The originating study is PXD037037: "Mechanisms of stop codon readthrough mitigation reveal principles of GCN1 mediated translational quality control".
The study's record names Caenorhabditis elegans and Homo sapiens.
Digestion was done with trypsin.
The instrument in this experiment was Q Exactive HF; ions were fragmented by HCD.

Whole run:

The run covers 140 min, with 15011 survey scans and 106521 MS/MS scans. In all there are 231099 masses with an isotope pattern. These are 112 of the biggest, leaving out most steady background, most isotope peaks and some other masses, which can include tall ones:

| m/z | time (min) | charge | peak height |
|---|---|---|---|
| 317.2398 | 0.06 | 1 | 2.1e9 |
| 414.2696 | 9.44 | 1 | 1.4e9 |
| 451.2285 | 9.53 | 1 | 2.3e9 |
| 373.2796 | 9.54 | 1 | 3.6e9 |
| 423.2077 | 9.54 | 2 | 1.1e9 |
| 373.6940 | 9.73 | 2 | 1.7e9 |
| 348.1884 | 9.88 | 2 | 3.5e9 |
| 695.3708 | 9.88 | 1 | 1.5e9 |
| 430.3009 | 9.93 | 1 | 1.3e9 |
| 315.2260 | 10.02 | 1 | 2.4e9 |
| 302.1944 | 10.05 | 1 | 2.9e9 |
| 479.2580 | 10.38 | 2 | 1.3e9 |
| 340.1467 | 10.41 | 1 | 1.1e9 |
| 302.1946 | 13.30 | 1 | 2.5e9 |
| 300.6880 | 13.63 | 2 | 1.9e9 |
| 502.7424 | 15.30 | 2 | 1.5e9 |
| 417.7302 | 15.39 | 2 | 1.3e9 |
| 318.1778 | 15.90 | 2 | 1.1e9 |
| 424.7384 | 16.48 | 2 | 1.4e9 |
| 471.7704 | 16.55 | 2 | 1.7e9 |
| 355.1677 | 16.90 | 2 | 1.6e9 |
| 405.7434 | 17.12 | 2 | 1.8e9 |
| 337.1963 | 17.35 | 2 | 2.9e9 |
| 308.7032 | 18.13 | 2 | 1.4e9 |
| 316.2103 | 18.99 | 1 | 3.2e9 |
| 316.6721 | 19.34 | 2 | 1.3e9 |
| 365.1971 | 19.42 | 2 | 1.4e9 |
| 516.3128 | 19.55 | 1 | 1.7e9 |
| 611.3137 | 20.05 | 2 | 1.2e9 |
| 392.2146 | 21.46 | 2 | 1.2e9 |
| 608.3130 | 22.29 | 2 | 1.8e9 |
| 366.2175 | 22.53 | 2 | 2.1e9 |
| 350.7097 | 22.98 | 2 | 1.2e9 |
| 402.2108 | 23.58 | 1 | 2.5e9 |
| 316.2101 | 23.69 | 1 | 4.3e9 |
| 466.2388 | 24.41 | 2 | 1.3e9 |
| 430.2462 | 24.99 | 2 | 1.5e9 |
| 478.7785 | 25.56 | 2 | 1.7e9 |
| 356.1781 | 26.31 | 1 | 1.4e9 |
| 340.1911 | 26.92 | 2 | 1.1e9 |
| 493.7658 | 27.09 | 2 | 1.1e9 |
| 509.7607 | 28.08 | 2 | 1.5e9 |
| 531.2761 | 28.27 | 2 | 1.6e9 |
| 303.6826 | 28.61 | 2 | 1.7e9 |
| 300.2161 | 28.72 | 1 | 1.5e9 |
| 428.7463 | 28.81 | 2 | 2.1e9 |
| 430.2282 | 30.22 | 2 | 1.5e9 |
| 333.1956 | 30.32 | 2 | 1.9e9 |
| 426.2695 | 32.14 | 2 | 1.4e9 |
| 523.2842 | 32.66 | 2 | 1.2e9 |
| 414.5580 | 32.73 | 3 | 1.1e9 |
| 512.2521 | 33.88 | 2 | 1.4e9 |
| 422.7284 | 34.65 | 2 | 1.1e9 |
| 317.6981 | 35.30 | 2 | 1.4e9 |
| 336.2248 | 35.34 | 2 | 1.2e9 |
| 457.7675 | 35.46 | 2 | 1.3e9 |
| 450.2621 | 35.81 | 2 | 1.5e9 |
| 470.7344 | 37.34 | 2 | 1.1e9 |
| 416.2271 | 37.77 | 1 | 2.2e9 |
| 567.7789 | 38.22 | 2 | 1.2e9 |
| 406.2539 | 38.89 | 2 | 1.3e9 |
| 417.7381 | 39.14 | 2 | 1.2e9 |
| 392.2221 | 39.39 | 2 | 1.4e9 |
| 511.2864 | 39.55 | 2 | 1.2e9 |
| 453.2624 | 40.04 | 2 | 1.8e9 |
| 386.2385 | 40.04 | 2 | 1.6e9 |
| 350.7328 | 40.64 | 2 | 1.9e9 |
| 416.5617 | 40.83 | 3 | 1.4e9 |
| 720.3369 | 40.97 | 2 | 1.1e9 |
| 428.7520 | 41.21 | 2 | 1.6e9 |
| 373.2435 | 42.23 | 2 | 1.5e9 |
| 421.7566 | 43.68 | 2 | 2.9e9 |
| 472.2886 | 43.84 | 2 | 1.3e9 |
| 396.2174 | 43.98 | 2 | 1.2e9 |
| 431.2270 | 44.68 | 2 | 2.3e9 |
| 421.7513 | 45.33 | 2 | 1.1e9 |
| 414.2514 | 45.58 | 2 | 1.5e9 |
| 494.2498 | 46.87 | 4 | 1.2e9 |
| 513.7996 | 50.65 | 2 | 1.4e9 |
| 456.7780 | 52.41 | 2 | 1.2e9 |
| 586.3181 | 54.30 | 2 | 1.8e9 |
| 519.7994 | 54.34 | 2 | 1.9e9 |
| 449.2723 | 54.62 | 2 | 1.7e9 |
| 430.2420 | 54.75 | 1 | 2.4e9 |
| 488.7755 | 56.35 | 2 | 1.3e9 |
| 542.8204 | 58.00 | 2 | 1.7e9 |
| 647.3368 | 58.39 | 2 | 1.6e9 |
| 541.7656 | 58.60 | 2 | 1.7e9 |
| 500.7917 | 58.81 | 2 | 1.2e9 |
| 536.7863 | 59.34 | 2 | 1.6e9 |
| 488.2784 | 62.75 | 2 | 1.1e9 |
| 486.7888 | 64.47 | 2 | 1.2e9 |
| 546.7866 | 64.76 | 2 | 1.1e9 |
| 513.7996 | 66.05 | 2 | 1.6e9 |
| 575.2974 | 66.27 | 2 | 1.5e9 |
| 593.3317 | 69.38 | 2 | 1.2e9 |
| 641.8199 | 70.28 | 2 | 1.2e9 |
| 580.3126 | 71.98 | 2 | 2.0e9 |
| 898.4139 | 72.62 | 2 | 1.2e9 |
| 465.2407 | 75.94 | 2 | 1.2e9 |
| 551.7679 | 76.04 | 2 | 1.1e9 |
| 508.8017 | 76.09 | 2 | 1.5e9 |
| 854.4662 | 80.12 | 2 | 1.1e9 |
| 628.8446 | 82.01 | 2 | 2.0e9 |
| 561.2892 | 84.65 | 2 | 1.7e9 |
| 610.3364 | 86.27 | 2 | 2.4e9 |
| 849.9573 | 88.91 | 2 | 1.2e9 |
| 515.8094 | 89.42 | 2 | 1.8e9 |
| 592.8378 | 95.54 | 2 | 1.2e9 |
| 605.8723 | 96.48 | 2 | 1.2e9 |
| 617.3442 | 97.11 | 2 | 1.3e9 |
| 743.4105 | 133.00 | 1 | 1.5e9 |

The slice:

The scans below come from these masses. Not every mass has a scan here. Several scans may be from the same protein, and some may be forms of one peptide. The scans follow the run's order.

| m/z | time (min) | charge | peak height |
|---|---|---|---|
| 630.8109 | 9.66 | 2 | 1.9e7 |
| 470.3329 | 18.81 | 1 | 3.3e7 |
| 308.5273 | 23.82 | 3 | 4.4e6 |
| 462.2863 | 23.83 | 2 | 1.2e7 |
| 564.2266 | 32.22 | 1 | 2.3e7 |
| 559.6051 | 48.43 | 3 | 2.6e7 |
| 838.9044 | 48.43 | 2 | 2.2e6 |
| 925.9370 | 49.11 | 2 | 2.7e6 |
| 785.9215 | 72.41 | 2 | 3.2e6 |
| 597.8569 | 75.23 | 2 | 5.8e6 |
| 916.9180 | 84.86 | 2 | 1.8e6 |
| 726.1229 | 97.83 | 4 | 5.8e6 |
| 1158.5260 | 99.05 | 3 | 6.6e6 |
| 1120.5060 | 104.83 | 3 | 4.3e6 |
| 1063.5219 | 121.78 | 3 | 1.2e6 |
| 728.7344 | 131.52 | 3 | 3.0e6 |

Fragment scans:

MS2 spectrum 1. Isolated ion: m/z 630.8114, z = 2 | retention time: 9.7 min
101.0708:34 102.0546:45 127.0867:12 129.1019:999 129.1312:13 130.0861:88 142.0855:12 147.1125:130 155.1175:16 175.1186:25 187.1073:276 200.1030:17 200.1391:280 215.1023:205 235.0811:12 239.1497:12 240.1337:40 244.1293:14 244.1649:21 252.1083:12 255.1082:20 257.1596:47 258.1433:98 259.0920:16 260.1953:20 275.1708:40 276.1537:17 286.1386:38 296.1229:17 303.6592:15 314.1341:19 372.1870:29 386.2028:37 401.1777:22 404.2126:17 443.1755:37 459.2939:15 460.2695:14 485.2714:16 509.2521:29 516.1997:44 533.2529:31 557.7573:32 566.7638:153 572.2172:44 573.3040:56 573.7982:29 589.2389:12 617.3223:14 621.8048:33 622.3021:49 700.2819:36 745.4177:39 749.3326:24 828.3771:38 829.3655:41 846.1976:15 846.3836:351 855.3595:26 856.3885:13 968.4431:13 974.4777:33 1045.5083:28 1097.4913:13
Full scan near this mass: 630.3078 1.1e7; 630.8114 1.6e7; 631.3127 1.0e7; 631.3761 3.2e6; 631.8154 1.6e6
Top candidate: DREDREALEK (95%)
Protein: Microfibrillar-associated protein 1 (MFAP1, P55081, Homo sapiens)
Fragment ions: 129.1019: y1-H2O, 147.1125: y1, 258.1433: y2-H2O, 130.0861: y1-NH3, 573.3040: y9²⁺, 622.3021: prec-NH3²⁺, 102.0546: immonium E, 516.1997: b4, 745.4177: y6, 621.8048: prec-H2O²⁺, 557.7573: b9²⁺, 855.3595: b7-NH3, 401.1777: b3, 255.1082: b2-NH3, 276.1537: y2, 460.2695: y4, 968.4431: b8-NH3, 1097.4913: b9-NH3
Further peaks fit a co-eluting peptide: DVAKPSEEEQK, 2+, precursor 630.31. Ions: 215.1023: b2, 275.1708: y2, 286.1386: b3, 404.2126: y3, 533.2529: y4, 749.3326: y6, 846.3836: y7, 974.4777: y8, 1045.5083: y9

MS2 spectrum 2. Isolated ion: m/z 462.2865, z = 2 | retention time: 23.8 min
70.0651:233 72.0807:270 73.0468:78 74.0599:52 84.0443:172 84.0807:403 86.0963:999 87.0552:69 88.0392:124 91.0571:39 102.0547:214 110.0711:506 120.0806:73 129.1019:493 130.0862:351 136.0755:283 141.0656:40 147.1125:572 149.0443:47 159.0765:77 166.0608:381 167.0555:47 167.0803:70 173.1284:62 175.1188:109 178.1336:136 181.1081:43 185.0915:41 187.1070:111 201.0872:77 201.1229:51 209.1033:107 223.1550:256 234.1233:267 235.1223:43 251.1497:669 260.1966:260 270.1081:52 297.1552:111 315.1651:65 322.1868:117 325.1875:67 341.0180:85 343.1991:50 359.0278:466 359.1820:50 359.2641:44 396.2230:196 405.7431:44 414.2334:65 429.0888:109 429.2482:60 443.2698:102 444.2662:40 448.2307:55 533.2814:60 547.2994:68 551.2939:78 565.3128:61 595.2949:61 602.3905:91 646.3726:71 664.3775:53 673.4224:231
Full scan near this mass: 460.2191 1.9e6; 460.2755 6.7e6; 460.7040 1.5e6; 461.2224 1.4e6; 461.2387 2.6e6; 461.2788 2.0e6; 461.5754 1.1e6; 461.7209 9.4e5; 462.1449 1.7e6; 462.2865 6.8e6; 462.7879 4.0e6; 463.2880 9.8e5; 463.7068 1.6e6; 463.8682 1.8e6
Top candidate: LHAAATVIK (99%)
Protein: Unconventional myosin-XIX (MYO19, Q96H55, Homo sapiens)
Fragment ions: 86.0963: immonium L/I, 251.1497: b2, 147.1125: y1, 110.0711: immonium H, 129.1019: y1-H2O, 84.0807: immonium K-NH3, 130.0862: y1-NH3, 72.0807: immonium V, 260.1966: y2, 223.1550: a2, 673.4224: y7, 322.1868: b3, 209.1033: internal-HA, 602.3905: y6, 547.2994: b6-H2O, 315.1651: internal-AAAT, 173.1284: internal-TV-CO, 565.3128: b6, 664.3775: b7, 74.0599: immonium T, 201.1229: internal-TV, 343.1991: internal-AATV, 359.2641: y3, 405.7431: y8²⁺, 181.1081: internal-HA-CO

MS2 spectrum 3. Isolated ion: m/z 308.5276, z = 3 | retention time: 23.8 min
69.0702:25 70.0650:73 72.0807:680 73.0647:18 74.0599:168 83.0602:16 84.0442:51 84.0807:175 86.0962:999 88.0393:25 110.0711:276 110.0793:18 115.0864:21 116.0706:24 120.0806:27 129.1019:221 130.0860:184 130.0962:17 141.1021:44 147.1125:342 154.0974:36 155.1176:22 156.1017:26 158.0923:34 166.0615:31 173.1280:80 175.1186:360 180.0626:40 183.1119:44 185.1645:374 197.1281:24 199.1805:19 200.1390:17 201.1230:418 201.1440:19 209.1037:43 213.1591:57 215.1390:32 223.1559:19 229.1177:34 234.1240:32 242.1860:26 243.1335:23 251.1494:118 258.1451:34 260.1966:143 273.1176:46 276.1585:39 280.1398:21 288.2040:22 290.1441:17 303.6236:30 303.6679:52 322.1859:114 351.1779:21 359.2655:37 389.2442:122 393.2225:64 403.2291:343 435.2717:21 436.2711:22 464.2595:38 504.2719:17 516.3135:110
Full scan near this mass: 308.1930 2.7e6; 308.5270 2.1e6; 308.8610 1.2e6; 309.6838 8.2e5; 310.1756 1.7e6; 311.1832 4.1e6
The same neutral mass as scan 2, in a different charge state and at about the same time. Recurring here: scan 2's b2, b3, y1, y2 and y3.
Top candidate: LHAAATVIK (99%)
Protein: Unconventional myosin-XIX (MYO19, Q96H55, Homo sapiens)
Fragment ions: 86.0962: immonium L/I, 72.0807: immonium V, 201.1230: internal-TV, 185.1645: internal-VI-CO, 147.1125: y1, 110.0711: immonium H, 129.1019: y1-H2O, 130.0860: y1-NH3, 84.0807: immonium K-NH3, 74.0599: y1²⁺, 260.1966: y2, 251.1494: b2, 322.1859: b3, 173.1280: internal-TV-CO, 393.2225: b4, 213.1591: internal-VI, 183.1119: internal-TV-H2O, 209.1037: internal-HA, 464.2595: b5, 359.2655: y3, 242.1860: y2-H2O, 351.1779: internal-HAAA, 280.1398: internal-HAA, 223.1559: a2

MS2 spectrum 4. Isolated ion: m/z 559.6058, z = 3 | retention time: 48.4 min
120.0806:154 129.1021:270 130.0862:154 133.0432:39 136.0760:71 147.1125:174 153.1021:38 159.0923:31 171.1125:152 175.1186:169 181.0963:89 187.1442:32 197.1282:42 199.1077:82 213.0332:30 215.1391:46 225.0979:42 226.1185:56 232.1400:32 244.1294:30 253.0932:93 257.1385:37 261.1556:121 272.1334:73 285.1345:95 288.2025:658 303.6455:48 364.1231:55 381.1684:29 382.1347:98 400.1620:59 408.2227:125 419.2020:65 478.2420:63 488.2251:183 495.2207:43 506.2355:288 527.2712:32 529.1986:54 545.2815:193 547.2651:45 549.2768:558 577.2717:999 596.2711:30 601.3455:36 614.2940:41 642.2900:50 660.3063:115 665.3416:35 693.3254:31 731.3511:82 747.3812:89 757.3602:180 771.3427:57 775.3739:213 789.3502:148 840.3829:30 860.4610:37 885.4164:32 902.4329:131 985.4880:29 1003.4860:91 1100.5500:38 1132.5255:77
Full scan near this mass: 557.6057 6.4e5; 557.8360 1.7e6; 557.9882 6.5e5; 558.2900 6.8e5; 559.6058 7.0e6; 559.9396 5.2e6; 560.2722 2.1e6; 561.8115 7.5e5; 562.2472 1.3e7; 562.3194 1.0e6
Top candidate: RDFSAPTLEDHFNK (99%)
Protein: Microfibrillar-associated protein 1 (MFAP1, P55081, Homo sapiens)
Fragment ions: 577.2717: b5, 549.2768: a5, 506.2355: b4, 129.1021: y1-H2O, 775.3739: b7, 545.2815: y4, 488.2251: b4-H2O, 757.3602: b7-H2O, 147.1125: y1, 120.0806: immonium F, 130.0862: y1-NH3, 171.1125: internal-PT-CO, 789.3502: y6, 902.4329: y7, 408.2227: y3, 261.1556: y2, 660.3063: y5, 382.1347: internal-EDH, 285.1345: internal-HF, 253.0932: internal-DH, 1003.4860: y8, 747.3812: a7, 181.0963: internal-PT-H2O, 199.1077: internal-PT, 1132.5255: b10, 272.1334: b2, 419.2020: b3, 478.2420: a4, 400.1620: internal-DHF, 771.3427: y6-H2O, 364.1231: internal-EDH-H2O, 215.1391: internal-TL, 495.2207: internal-LEDH, 225.0979: internal-DH-CO, 197.1282: internal-TL-H2O, 257.1385: internal-HF-CO, 885.4164: y7-NH3, 187.1442: internal-TL-CO, 527.2712: y4-H2O, 244.1294: y2-NH3

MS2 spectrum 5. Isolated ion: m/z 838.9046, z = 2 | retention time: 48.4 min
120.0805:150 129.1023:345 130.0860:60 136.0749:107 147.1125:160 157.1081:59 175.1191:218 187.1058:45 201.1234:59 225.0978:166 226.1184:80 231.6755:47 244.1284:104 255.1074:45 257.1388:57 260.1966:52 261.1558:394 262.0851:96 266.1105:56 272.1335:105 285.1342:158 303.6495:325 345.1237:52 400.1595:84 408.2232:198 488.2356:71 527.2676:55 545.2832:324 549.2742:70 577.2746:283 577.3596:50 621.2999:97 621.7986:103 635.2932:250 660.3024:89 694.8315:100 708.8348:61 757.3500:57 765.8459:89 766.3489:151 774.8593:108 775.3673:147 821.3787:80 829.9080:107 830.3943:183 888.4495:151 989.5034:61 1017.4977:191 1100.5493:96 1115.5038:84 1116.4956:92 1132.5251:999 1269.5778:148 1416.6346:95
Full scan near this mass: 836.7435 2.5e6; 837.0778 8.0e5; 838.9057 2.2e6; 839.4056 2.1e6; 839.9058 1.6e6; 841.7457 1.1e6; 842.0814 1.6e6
The same neutral mass as scan 4, in a different charge state and at about the same time. Shared peaks include scan 4's b5, b7, b10, y1, y2, y3, y4 and y5.
Top candidate: RDFSAPTLEDHFNK (99%)
Protein: Microfibrillar-associated protein 1 (MFAP1, P55081, Homo sapiens)
Fragment ions: 1132.5251: b10, 261.1558: y2, 129.1023: y1-H2O, 545.2832: y4, 577.2746: b5, 635.2932: b11²⁺, 408.2232: y3, 1017.4977: b9, 830.3943: prec-NH3²⁺, 147.1125: y1, 285.1342: internal-HF, 766.3489: b13²⁺ M+1, 888.4495: b8, 120.0805: immonium F, 1269.5778: b11, 775.3673: b7, 829.9080: prec-H2O²⁺, 272.1335: b2, 244.1284: y2-NH3, 621.7986: y11-NH3²⁺ M+1, 694.8315: y12-NH3²⁺, 621.2999: y11-NH3²⁺, 1100.5493: y9, 1416.6346: b12, 660.3024: y5, 765.8459: b13²⁺, 400.1595: internal-DHF, 1115.5038: b10-NH3, 549.2742: a5, 708.8348: b12²⁺, 989.5034: a9, 130.0860: y1-NH3, 757.3500: b7-H2O, 257.1388: internal-HF-CO, 527.2676: y4-H2O, 255.1074: b2-NH3

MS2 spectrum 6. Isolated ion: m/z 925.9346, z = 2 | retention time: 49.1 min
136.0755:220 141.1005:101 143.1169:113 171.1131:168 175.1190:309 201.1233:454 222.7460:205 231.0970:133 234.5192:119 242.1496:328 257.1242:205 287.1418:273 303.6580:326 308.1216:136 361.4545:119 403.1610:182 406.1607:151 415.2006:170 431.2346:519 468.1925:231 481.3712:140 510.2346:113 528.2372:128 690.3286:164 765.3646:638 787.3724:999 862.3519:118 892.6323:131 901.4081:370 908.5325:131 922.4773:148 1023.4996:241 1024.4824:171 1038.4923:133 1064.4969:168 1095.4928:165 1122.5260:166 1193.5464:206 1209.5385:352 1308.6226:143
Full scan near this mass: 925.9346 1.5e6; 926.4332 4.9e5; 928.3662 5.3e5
Top candidate: [Acetyl]-MLQQVNGHNPGSDGQAR (99%)
Protein: Unconventional myosin-XIX (MYO19, Q96H55, Homo sapiens)
Fragment ions: 787.3724: y8, 431.2346: y4, 901.4081: y9, 1209.5385: y12, 175.1190: y1, 287.1418: b2, 257.1242: internal-GQA, 415.2006: b3, 1064.4969: b9, 1095.4928: y11, 1308.6226: y13

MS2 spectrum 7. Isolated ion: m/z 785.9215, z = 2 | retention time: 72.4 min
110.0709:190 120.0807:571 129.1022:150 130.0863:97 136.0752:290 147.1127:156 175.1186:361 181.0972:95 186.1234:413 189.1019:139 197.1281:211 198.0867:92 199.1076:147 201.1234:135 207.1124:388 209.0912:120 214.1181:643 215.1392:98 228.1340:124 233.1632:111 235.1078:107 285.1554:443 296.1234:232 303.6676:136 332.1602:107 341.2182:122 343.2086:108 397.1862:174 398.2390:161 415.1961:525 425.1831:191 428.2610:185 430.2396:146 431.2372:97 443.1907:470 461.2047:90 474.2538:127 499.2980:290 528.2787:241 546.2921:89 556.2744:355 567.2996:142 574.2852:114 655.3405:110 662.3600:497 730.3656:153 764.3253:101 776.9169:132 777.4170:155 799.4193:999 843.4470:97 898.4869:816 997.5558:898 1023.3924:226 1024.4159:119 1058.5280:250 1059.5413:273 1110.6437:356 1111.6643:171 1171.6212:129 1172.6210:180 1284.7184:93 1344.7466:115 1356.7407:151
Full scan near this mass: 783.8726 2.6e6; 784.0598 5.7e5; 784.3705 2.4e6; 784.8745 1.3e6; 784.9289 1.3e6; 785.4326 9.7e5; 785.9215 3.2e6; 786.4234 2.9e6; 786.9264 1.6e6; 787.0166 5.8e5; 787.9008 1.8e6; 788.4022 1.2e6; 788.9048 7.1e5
Top candidate: EPSFIVVHYAGPVR (99%)
Protein: Unconventional myosin-XIX (MYO19, Q96H55, Homo sapiens)
Fragment ions: 799.4193: y7, 997.5558: y9, 898.4869: y8, 120.0807: immonium F, 662.3600: y6, 443.1907: b4-H2O, 207.1124: internal-SF-CO, 175.1186: y1, 1110.6437: y10, 556.2744: b5-H2O, 136.0752: immonium Y, 499.2980: y5, 296.1234: b3-H2O, 197.1281: internal-PV, 110.0709: immonium H, 428.2610: y4, 777.4170: prec-H2O²⁺ M+1, 199.1076: a2, 776.9169: prec-H2O²⁺, 209.0912: b2-H2O, 1344.7466: y12, 574.2852: b5, 655.3405: b6-H2O, 235.1078: internal-SF, 332.1602: internal-PSF, 461.2047: b4, 546.2921: a5

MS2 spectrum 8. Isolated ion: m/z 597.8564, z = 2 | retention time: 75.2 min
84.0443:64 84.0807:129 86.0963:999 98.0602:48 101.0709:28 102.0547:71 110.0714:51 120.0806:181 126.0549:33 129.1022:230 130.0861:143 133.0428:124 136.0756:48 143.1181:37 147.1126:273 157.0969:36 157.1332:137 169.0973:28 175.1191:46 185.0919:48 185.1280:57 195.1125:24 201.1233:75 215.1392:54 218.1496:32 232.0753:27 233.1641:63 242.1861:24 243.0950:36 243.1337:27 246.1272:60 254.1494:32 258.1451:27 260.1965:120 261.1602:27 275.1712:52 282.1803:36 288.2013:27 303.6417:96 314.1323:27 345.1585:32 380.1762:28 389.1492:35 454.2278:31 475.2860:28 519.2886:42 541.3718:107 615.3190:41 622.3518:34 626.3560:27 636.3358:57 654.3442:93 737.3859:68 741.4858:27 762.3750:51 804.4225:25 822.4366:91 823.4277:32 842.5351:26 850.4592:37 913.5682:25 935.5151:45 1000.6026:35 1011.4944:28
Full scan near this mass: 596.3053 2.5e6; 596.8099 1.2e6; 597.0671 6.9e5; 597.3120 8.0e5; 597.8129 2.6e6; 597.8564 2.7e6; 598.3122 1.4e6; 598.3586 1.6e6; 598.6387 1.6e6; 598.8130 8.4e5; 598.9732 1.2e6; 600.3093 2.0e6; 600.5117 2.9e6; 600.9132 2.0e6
Top candidate: PPSATSIPAILK (99%)
Protein: Pre-mRNA-processing factor 19 (PRPF19, Q9UMS4, Homo sapiens)
Fragment ions: 86.0963: immonium L/I, 147.1126: y1, 129.1022: y1-H2O, 130.0861: y1-NH3, 157.1332: internal-AI-CO, 84.0807: immonium K-NH3, 260.1965: y2, 541.3718: y5, 654.3442: b7, 822.4366: b9, 201.1233: internal-SI, 636.3358: b7-H2O, 185.1280: internal-AI, 185.0919: internal-PS, 935.5151: b10, 157.0969: internal-PS-CO, 282.1803: internal-IPA, 1000.6026: y10, 254.1494: a3, 454.2278: b5, 169.0973: internal-PA, 741.4858: y7, 842.5351: y8, 913.5682: y9, 804.4225: b9-H2O, 242.1861: y2-H2O, 195.1125: b2

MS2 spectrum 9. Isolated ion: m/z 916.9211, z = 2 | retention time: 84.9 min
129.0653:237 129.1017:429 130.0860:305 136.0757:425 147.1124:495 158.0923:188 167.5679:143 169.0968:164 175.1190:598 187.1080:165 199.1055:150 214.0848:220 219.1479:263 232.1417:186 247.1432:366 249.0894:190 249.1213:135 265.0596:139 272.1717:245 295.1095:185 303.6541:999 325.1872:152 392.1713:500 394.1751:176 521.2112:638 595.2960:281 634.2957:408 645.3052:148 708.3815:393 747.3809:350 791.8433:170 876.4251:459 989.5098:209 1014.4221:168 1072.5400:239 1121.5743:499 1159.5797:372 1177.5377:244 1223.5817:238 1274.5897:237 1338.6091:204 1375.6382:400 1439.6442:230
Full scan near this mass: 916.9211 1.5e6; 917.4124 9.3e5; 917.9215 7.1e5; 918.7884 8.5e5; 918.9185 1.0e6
Top candidate: VFM[Oxidation]TDSM[Oxidation]LELLEC[Carbamidomethyl]GR (90%)
Protein: Unconventional myosin-XIX (MYO19, Q96H55, Homo sapiens)
Fragment ions: 521.2112: y4, 175.1190: y1, 392.1713: y3, 876.4251: y7, 634.2957: y5, 1159.5797: y10-CH4SO, 247.1432: b2, 747.3809: y6, 219.1479: a2, 1072.5400: y9-CH4SO, 1223.5817: y10, 1439.6442: y12, 989.5098: y8, 1338.6091: y11, 158.0923: y1-NH3, 232.1417: y2, 394.1751: b3

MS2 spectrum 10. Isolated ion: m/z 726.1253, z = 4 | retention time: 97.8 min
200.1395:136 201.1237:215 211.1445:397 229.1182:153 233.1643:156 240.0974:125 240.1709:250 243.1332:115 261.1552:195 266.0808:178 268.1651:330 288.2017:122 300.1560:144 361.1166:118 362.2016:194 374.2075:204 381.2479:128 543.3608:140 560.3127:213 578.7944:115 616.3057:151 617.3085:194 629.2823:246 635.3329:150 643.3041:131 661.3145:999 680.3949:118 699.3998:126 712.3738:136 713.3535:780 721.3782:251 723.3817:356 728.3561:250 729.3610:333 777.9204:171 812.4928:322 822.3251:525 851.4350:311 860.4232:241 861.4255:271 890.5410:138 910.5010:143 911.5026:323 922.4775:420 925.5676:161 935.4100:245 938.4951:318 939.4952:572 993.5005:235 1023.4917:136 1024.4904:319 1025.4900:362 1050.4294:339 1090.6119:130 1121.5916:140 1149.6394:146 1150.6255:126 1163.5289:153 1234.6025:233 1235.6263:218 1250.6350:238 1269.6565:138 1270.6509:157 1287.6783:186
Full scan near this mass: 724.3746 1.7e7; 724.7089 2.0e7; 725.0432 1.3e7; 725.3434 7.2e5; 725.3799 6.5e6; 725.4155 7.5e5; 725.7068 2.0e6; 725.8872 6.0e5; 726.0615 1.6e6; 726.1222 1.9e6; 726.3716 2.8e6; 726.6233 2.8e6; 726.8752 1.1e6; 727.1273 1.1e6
Top candidate: QVASHVGLHSASIPGILALDLC[Carbamidomethyl]PSDTN[Deamidated]K (40%)
Protein: Pre-mRNA-processing factor 19 (PRPF19, Q9UMS4, Homo sapiens), if the peptide is right
Fragment ions: 822.3251: y7, 1050.4294: y9, 721.3782: b15²⁺, 935.4100: y8, 1287.6783: b13, 777.9204: b16²⁺, 1270.6509: b13-NH3, 1163.5289: y10, 635.3329: b13-H2O²⁺, 1269.6565: b13-H2O, 200.1395: a2, 712.3738: b15-H2O²⁺, 578.7944: b12-H2O²⁺

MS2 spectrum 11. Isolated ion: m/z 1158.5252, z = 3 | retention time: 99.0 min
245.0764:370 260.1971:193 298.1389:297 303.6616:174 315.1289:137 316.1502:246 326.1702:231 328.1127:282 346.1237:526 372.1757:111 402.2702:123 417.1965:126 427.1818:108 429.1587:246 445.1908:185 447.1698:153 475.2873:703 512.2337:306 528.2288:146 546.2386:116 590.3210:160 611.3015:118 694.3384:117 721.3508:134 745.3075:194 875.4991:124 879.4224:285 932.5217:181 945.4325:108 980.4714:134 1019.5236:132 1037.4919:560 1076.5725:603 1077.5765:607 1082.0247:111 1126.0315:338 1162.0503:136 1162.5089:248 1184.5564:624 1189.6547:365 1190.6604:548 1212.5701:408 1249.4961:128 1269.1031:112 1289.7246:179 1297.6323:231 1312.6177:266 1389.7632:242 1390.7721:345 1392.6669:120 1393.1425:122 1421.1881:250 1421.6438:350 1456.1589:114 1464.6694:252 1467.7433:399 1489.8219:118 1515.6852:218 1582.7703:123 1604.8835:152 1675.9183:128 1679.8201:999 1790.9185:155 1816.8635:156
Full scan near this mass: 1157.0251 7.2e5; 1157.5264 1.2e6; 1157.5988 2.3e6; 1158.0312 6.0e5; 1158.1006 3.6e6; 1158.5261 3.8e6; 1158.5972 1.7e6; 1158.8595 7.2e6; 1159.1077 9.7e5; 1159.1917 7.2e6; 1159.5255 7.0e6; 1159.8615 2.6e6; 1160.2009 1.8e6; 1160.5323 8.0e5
Top candidate: VTDETSGC[Carbamidomethyl]SLTC[Carbamidomethyl]AQFHPDGLIFGTGTMDSQIK (99%)
Protein: Pre-mRNA-processing factor 19 (PRPF19, Q9UMS4, Homo sapiens)
Fragment ions: 1679.8201: y16, 475.2873: y4, 1184.5564: y11, 1037.4919: y10, 346.1237: internal-TDE, 1212.5701: y22²⁺, 1467.7433: y14, 245.0764: internal-DE, 298.1389: b3-H2O, 879.4224: y8, 328.1127: internal-TDE-H2O, 1312.6177: y24²⁺, 1464.6694: y27²⁺, 316.1502: b3, 1297.6323: y12, 260.1971: y2, 445.1908: b4, 590.3210: y5, 1816.8635: y17, 447.1698: internal-TDET, 528.2288: b5-H2O, 1162.0503: y21²⁺, 721.3508: y6, 980.4714: y9, 417.1965: a4, 1582.7703: y15, 546.2386: b5, 1456.1589: y27-NH3²⁺, 1269.1031: y23²⁺, 1082.0247: y20²⁺, 427.1818: b4-H2O

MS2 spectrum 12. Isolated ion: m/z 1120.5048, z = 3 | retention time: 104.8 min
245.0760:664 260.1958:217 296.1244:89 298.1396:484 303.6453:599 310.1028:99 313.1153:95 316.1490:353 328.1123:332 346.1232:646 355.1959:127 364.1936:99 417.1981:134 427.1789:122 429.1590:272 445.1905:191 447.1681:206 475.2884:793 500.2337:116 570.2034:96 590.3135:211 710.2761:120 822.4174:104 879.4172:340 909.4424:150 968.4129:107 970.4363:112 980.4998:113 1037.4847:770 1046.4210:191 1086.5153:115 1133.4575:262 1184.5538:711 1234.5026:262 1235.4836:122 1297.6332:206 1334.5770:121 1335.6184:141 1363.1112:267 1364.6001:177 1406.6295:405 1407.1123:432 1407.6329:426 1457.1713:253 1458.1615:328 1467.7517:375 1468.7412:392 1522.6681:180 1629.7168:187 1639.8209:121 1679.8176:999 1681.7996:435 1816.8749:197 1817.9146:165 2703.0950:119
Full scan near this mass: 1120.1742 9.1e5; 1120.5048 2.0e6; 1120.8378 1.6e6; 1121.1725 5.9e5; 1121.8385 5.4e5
Relative to scan 11, the neutral mass is about 114.06 Da lighter. Shared peaks include that scan's y5, y8, y10, y11, y12, y14, y16 and y17. Moved by the same mass, divided by the ion's charge: that scan's y27²⁺ to 1407.6329.
Top candidate: VTDETSGCSLTCAQFHPDGLIFGTGTMDSQIK (90%)
Protein: Pre-mRNA-processing factor 19 (PRPF19, Q9UMS4, Homo sapiens)
Fragment ions: 1679.8176: y16, 475.2884: y4, 1037.4847: y10, 1184.5538: y11, 245.0760: internal-DE, 346.1232: internal-TDE, 298.1396: b3-H2O, 1407.6329: y27²⁺, 1467.7517: y14, 316.1490: b3, 879.4172: y8, 328.1123: internal-TDE-H2O, 1458.1615: y28²⁺, 260.1958: y2, 590.3135: y5, 447.1681: internal-TDET, 1297.6332: y12, 1816.8749: y17, 445.1905: b4, 1522.6681: y29²⁺, 1335.6184: y25²⁺, 417.1981: a4, 427.1789: b4-H2O

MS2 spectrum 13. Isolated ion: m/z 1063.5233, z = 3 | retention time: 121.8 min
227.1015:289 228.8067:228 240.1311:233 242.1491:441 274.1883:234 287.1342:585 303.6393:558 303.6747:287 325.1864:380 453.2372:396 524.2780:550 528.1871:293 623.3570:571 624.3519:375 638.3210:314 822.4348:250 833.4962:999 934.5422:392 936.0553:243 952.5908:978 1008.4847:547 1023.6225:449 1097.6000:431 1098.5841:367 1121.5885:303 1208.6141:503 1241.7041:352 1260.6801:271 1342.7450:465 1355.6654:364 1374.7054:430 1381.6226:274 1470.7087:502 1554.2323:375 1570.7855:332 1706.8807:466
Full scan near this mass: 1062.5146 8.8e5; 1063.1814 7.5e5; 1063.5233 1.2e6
Top candidate: SQAFLEM[Oxidation]ASEEAAVTMVNYYTPITPHLR with an M+3 precursor (45%); alternatively SQAFLEMASEEAAVTM[Oxidation]VNYYTPITPHLR with an M+3 precursor (45%)
Same sequence; the site is what is uncertain.
Protein: Polypyrimidine tract-binding protein 3 (PTBP3, O95758, Homo sapiens)
Fragment ions for the leading candidate: 833.4962: y7, 287.1342: b3, 623.3570: y5, 242.1491: internal-AAV, 1097.6000: y9, 1374.7054: y11, 934.5422: y8, 303.6747: y5-NH3²⁺, 1260.6801: y10

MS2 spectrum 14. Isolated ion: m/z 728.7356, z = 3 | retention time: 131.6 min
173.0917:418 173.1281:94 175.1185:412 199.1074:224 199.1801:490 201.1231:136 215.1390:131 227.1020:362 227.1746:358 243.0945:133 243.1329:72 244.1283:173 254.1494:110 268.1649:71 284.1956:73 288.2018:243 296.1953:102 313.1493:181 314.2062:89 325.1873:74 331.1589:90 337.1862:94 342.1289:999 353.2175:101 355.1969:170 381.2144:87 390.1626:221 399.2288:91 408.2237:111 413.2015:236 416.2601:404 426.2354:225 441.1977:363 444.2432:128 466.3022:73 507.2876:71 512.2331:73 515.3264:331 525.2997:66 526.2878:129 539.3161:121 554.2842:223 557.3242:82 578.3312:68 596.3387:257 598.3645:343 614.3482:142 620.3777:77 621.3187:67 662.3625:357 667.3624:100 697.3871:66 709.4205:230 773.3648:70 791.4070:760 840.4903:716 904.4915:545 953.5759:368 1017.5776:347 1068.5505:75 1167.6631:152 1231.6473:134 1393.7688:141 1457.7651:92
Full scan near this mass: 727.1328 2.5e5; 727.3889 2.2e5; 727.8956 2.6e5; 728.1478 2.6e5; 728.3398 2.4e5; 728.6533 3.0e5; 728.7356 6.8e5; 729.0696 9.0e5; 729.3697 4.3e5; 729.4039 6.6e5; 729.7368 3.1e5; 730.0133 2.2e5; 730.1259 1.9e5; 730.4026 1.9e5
Top candidate: TAASLLGLPEDVLLEM[Oxidation]VQIR (99%)
Protein: Unconventional myosin-XIX (MYO19, Q96H55, Homo sapiens)
Fragment ions: 342.1289: internal-PED, 791.4070: y6, 840.4903: y7-CH4SO, 904.4915: y7, 199.1801: internal-LL-CO, 173.0917: b2, 175.1185: y1, 416.2601: y3, 953.5759: y8-CH4SO, 441.1977: internal-PEDV, 227.1020: internal-PE, 227.1746: internal-LL, 662.3625: y5, 1017.5776: y8, 598.3645: y5-CH4SO, 515.3264: y4, 596.3387: b7-H2O, 288.2018: y2, 709.4205: b8-H2O, 426.2354: b5-H2O, 199.1074: internal-PE-CO, 313.1493: b4-H2O, 244.1283: b3, 1167.6631: y10-CH4SO, 614.3482: b7, 1393.7688: b14, 201.1231: internal-SL, 1231.6473: y10, 215.1390: internal-LE-CO, 444.2432: b5, 539.3161: b6-H2O, 296.1953: internal-SLL-H2O, 667.3624: internal-PEDVLL, 173.1281: internal-SL-CO, 1457.7651: y12, 399.2288: y3-NH3, 331.1589: b4, 314.2062: internal-SLL, 557.3242: b6, 1068.5505: b11, 284.1956: internal-LLG, 243.1329: internal-LE, 268.1649: internal-GLP

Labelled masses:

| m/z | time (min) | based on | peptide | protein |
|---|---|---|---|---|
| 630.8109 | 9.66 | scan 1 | DREDREALEK | MFAP1 |
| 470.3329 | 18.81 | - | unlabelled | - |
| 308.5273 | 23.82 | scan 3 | LHAAATVIK | MYO19 |
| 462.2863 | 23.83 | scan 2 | LHAAATVIK | MYO19 |
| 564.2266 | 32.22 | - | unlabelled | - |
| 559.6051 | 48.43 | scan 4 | RDFSAPTLEDHFNK | MFAP1 |
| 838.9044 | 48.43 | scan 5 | RDFSAPTLEDHFNK | MFAP1 |
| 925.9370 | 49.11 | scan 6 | [Acetyl]-MLQQVNGHNPGSDGQAR | MYO19 |
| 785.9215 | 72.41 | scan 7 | EPSFIVVHYAGPVR | MYO19 |
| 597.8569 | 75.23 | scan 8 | PPSATSIPAILK | PRPF19 |
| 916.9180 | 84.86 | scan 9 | VFM[Oxidation]TDSM[Oxidation]LELLEC[Carbamidomethyl]GR | MYO19 |
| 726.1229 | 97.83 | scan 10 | QVASHVGLHSASIPGILALDLC[Carbamidomethyl]PSDTN[Deamidated]K (only a guess) | PRPF19, if the peptide is right |
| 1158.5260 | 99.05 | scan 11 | VTDETSGC[Carbamidomethyl]SLTC[Carbamidomethyl]AQFHPDGLIFGTGTMDSQIK | PRPF19 |
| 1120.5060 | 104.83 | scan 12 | VTDETSGCSLTCAQFHPDGLIFGTGTMDSQIK | PRPF19 |
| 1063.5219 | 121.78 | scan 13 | SQAFLEM[Oxidation]ASEEAAVTMVNYYTPITPHLR with an M+3 precursor (site uncertain) | PTBP3 |
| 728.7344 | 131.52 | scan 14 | TAASLLGLPEDVLLEM[Oxidation]VQIR | MYO19 |

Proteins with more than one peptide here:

- Scans 1, 4 and 5: 2 peptides of Microfibrillar-associated protein 1 (MFAP1, P55081, Homo sapiens). These scans cover residues 290-299 and 358-371 of its 439 residues.
- Scans 2, 3, 6, 7, 9 and 14: 5 peptides of Unconventional myosin-XIX (MYO19, Q96H55, Homo sapiens). These scans cover residues 1-17, 333-352, 524-537, 743-757 and 806-814 of its 970 residues.
- Scans 8, 11 and 12: 2 peptides of Pre-mRNA-processing factor 19 (PRPF19, Q9UMS4, Homo sapiens). These scans cover residues 65-76 and 344-375 of its 504 residues. Scan 10 may belong here too.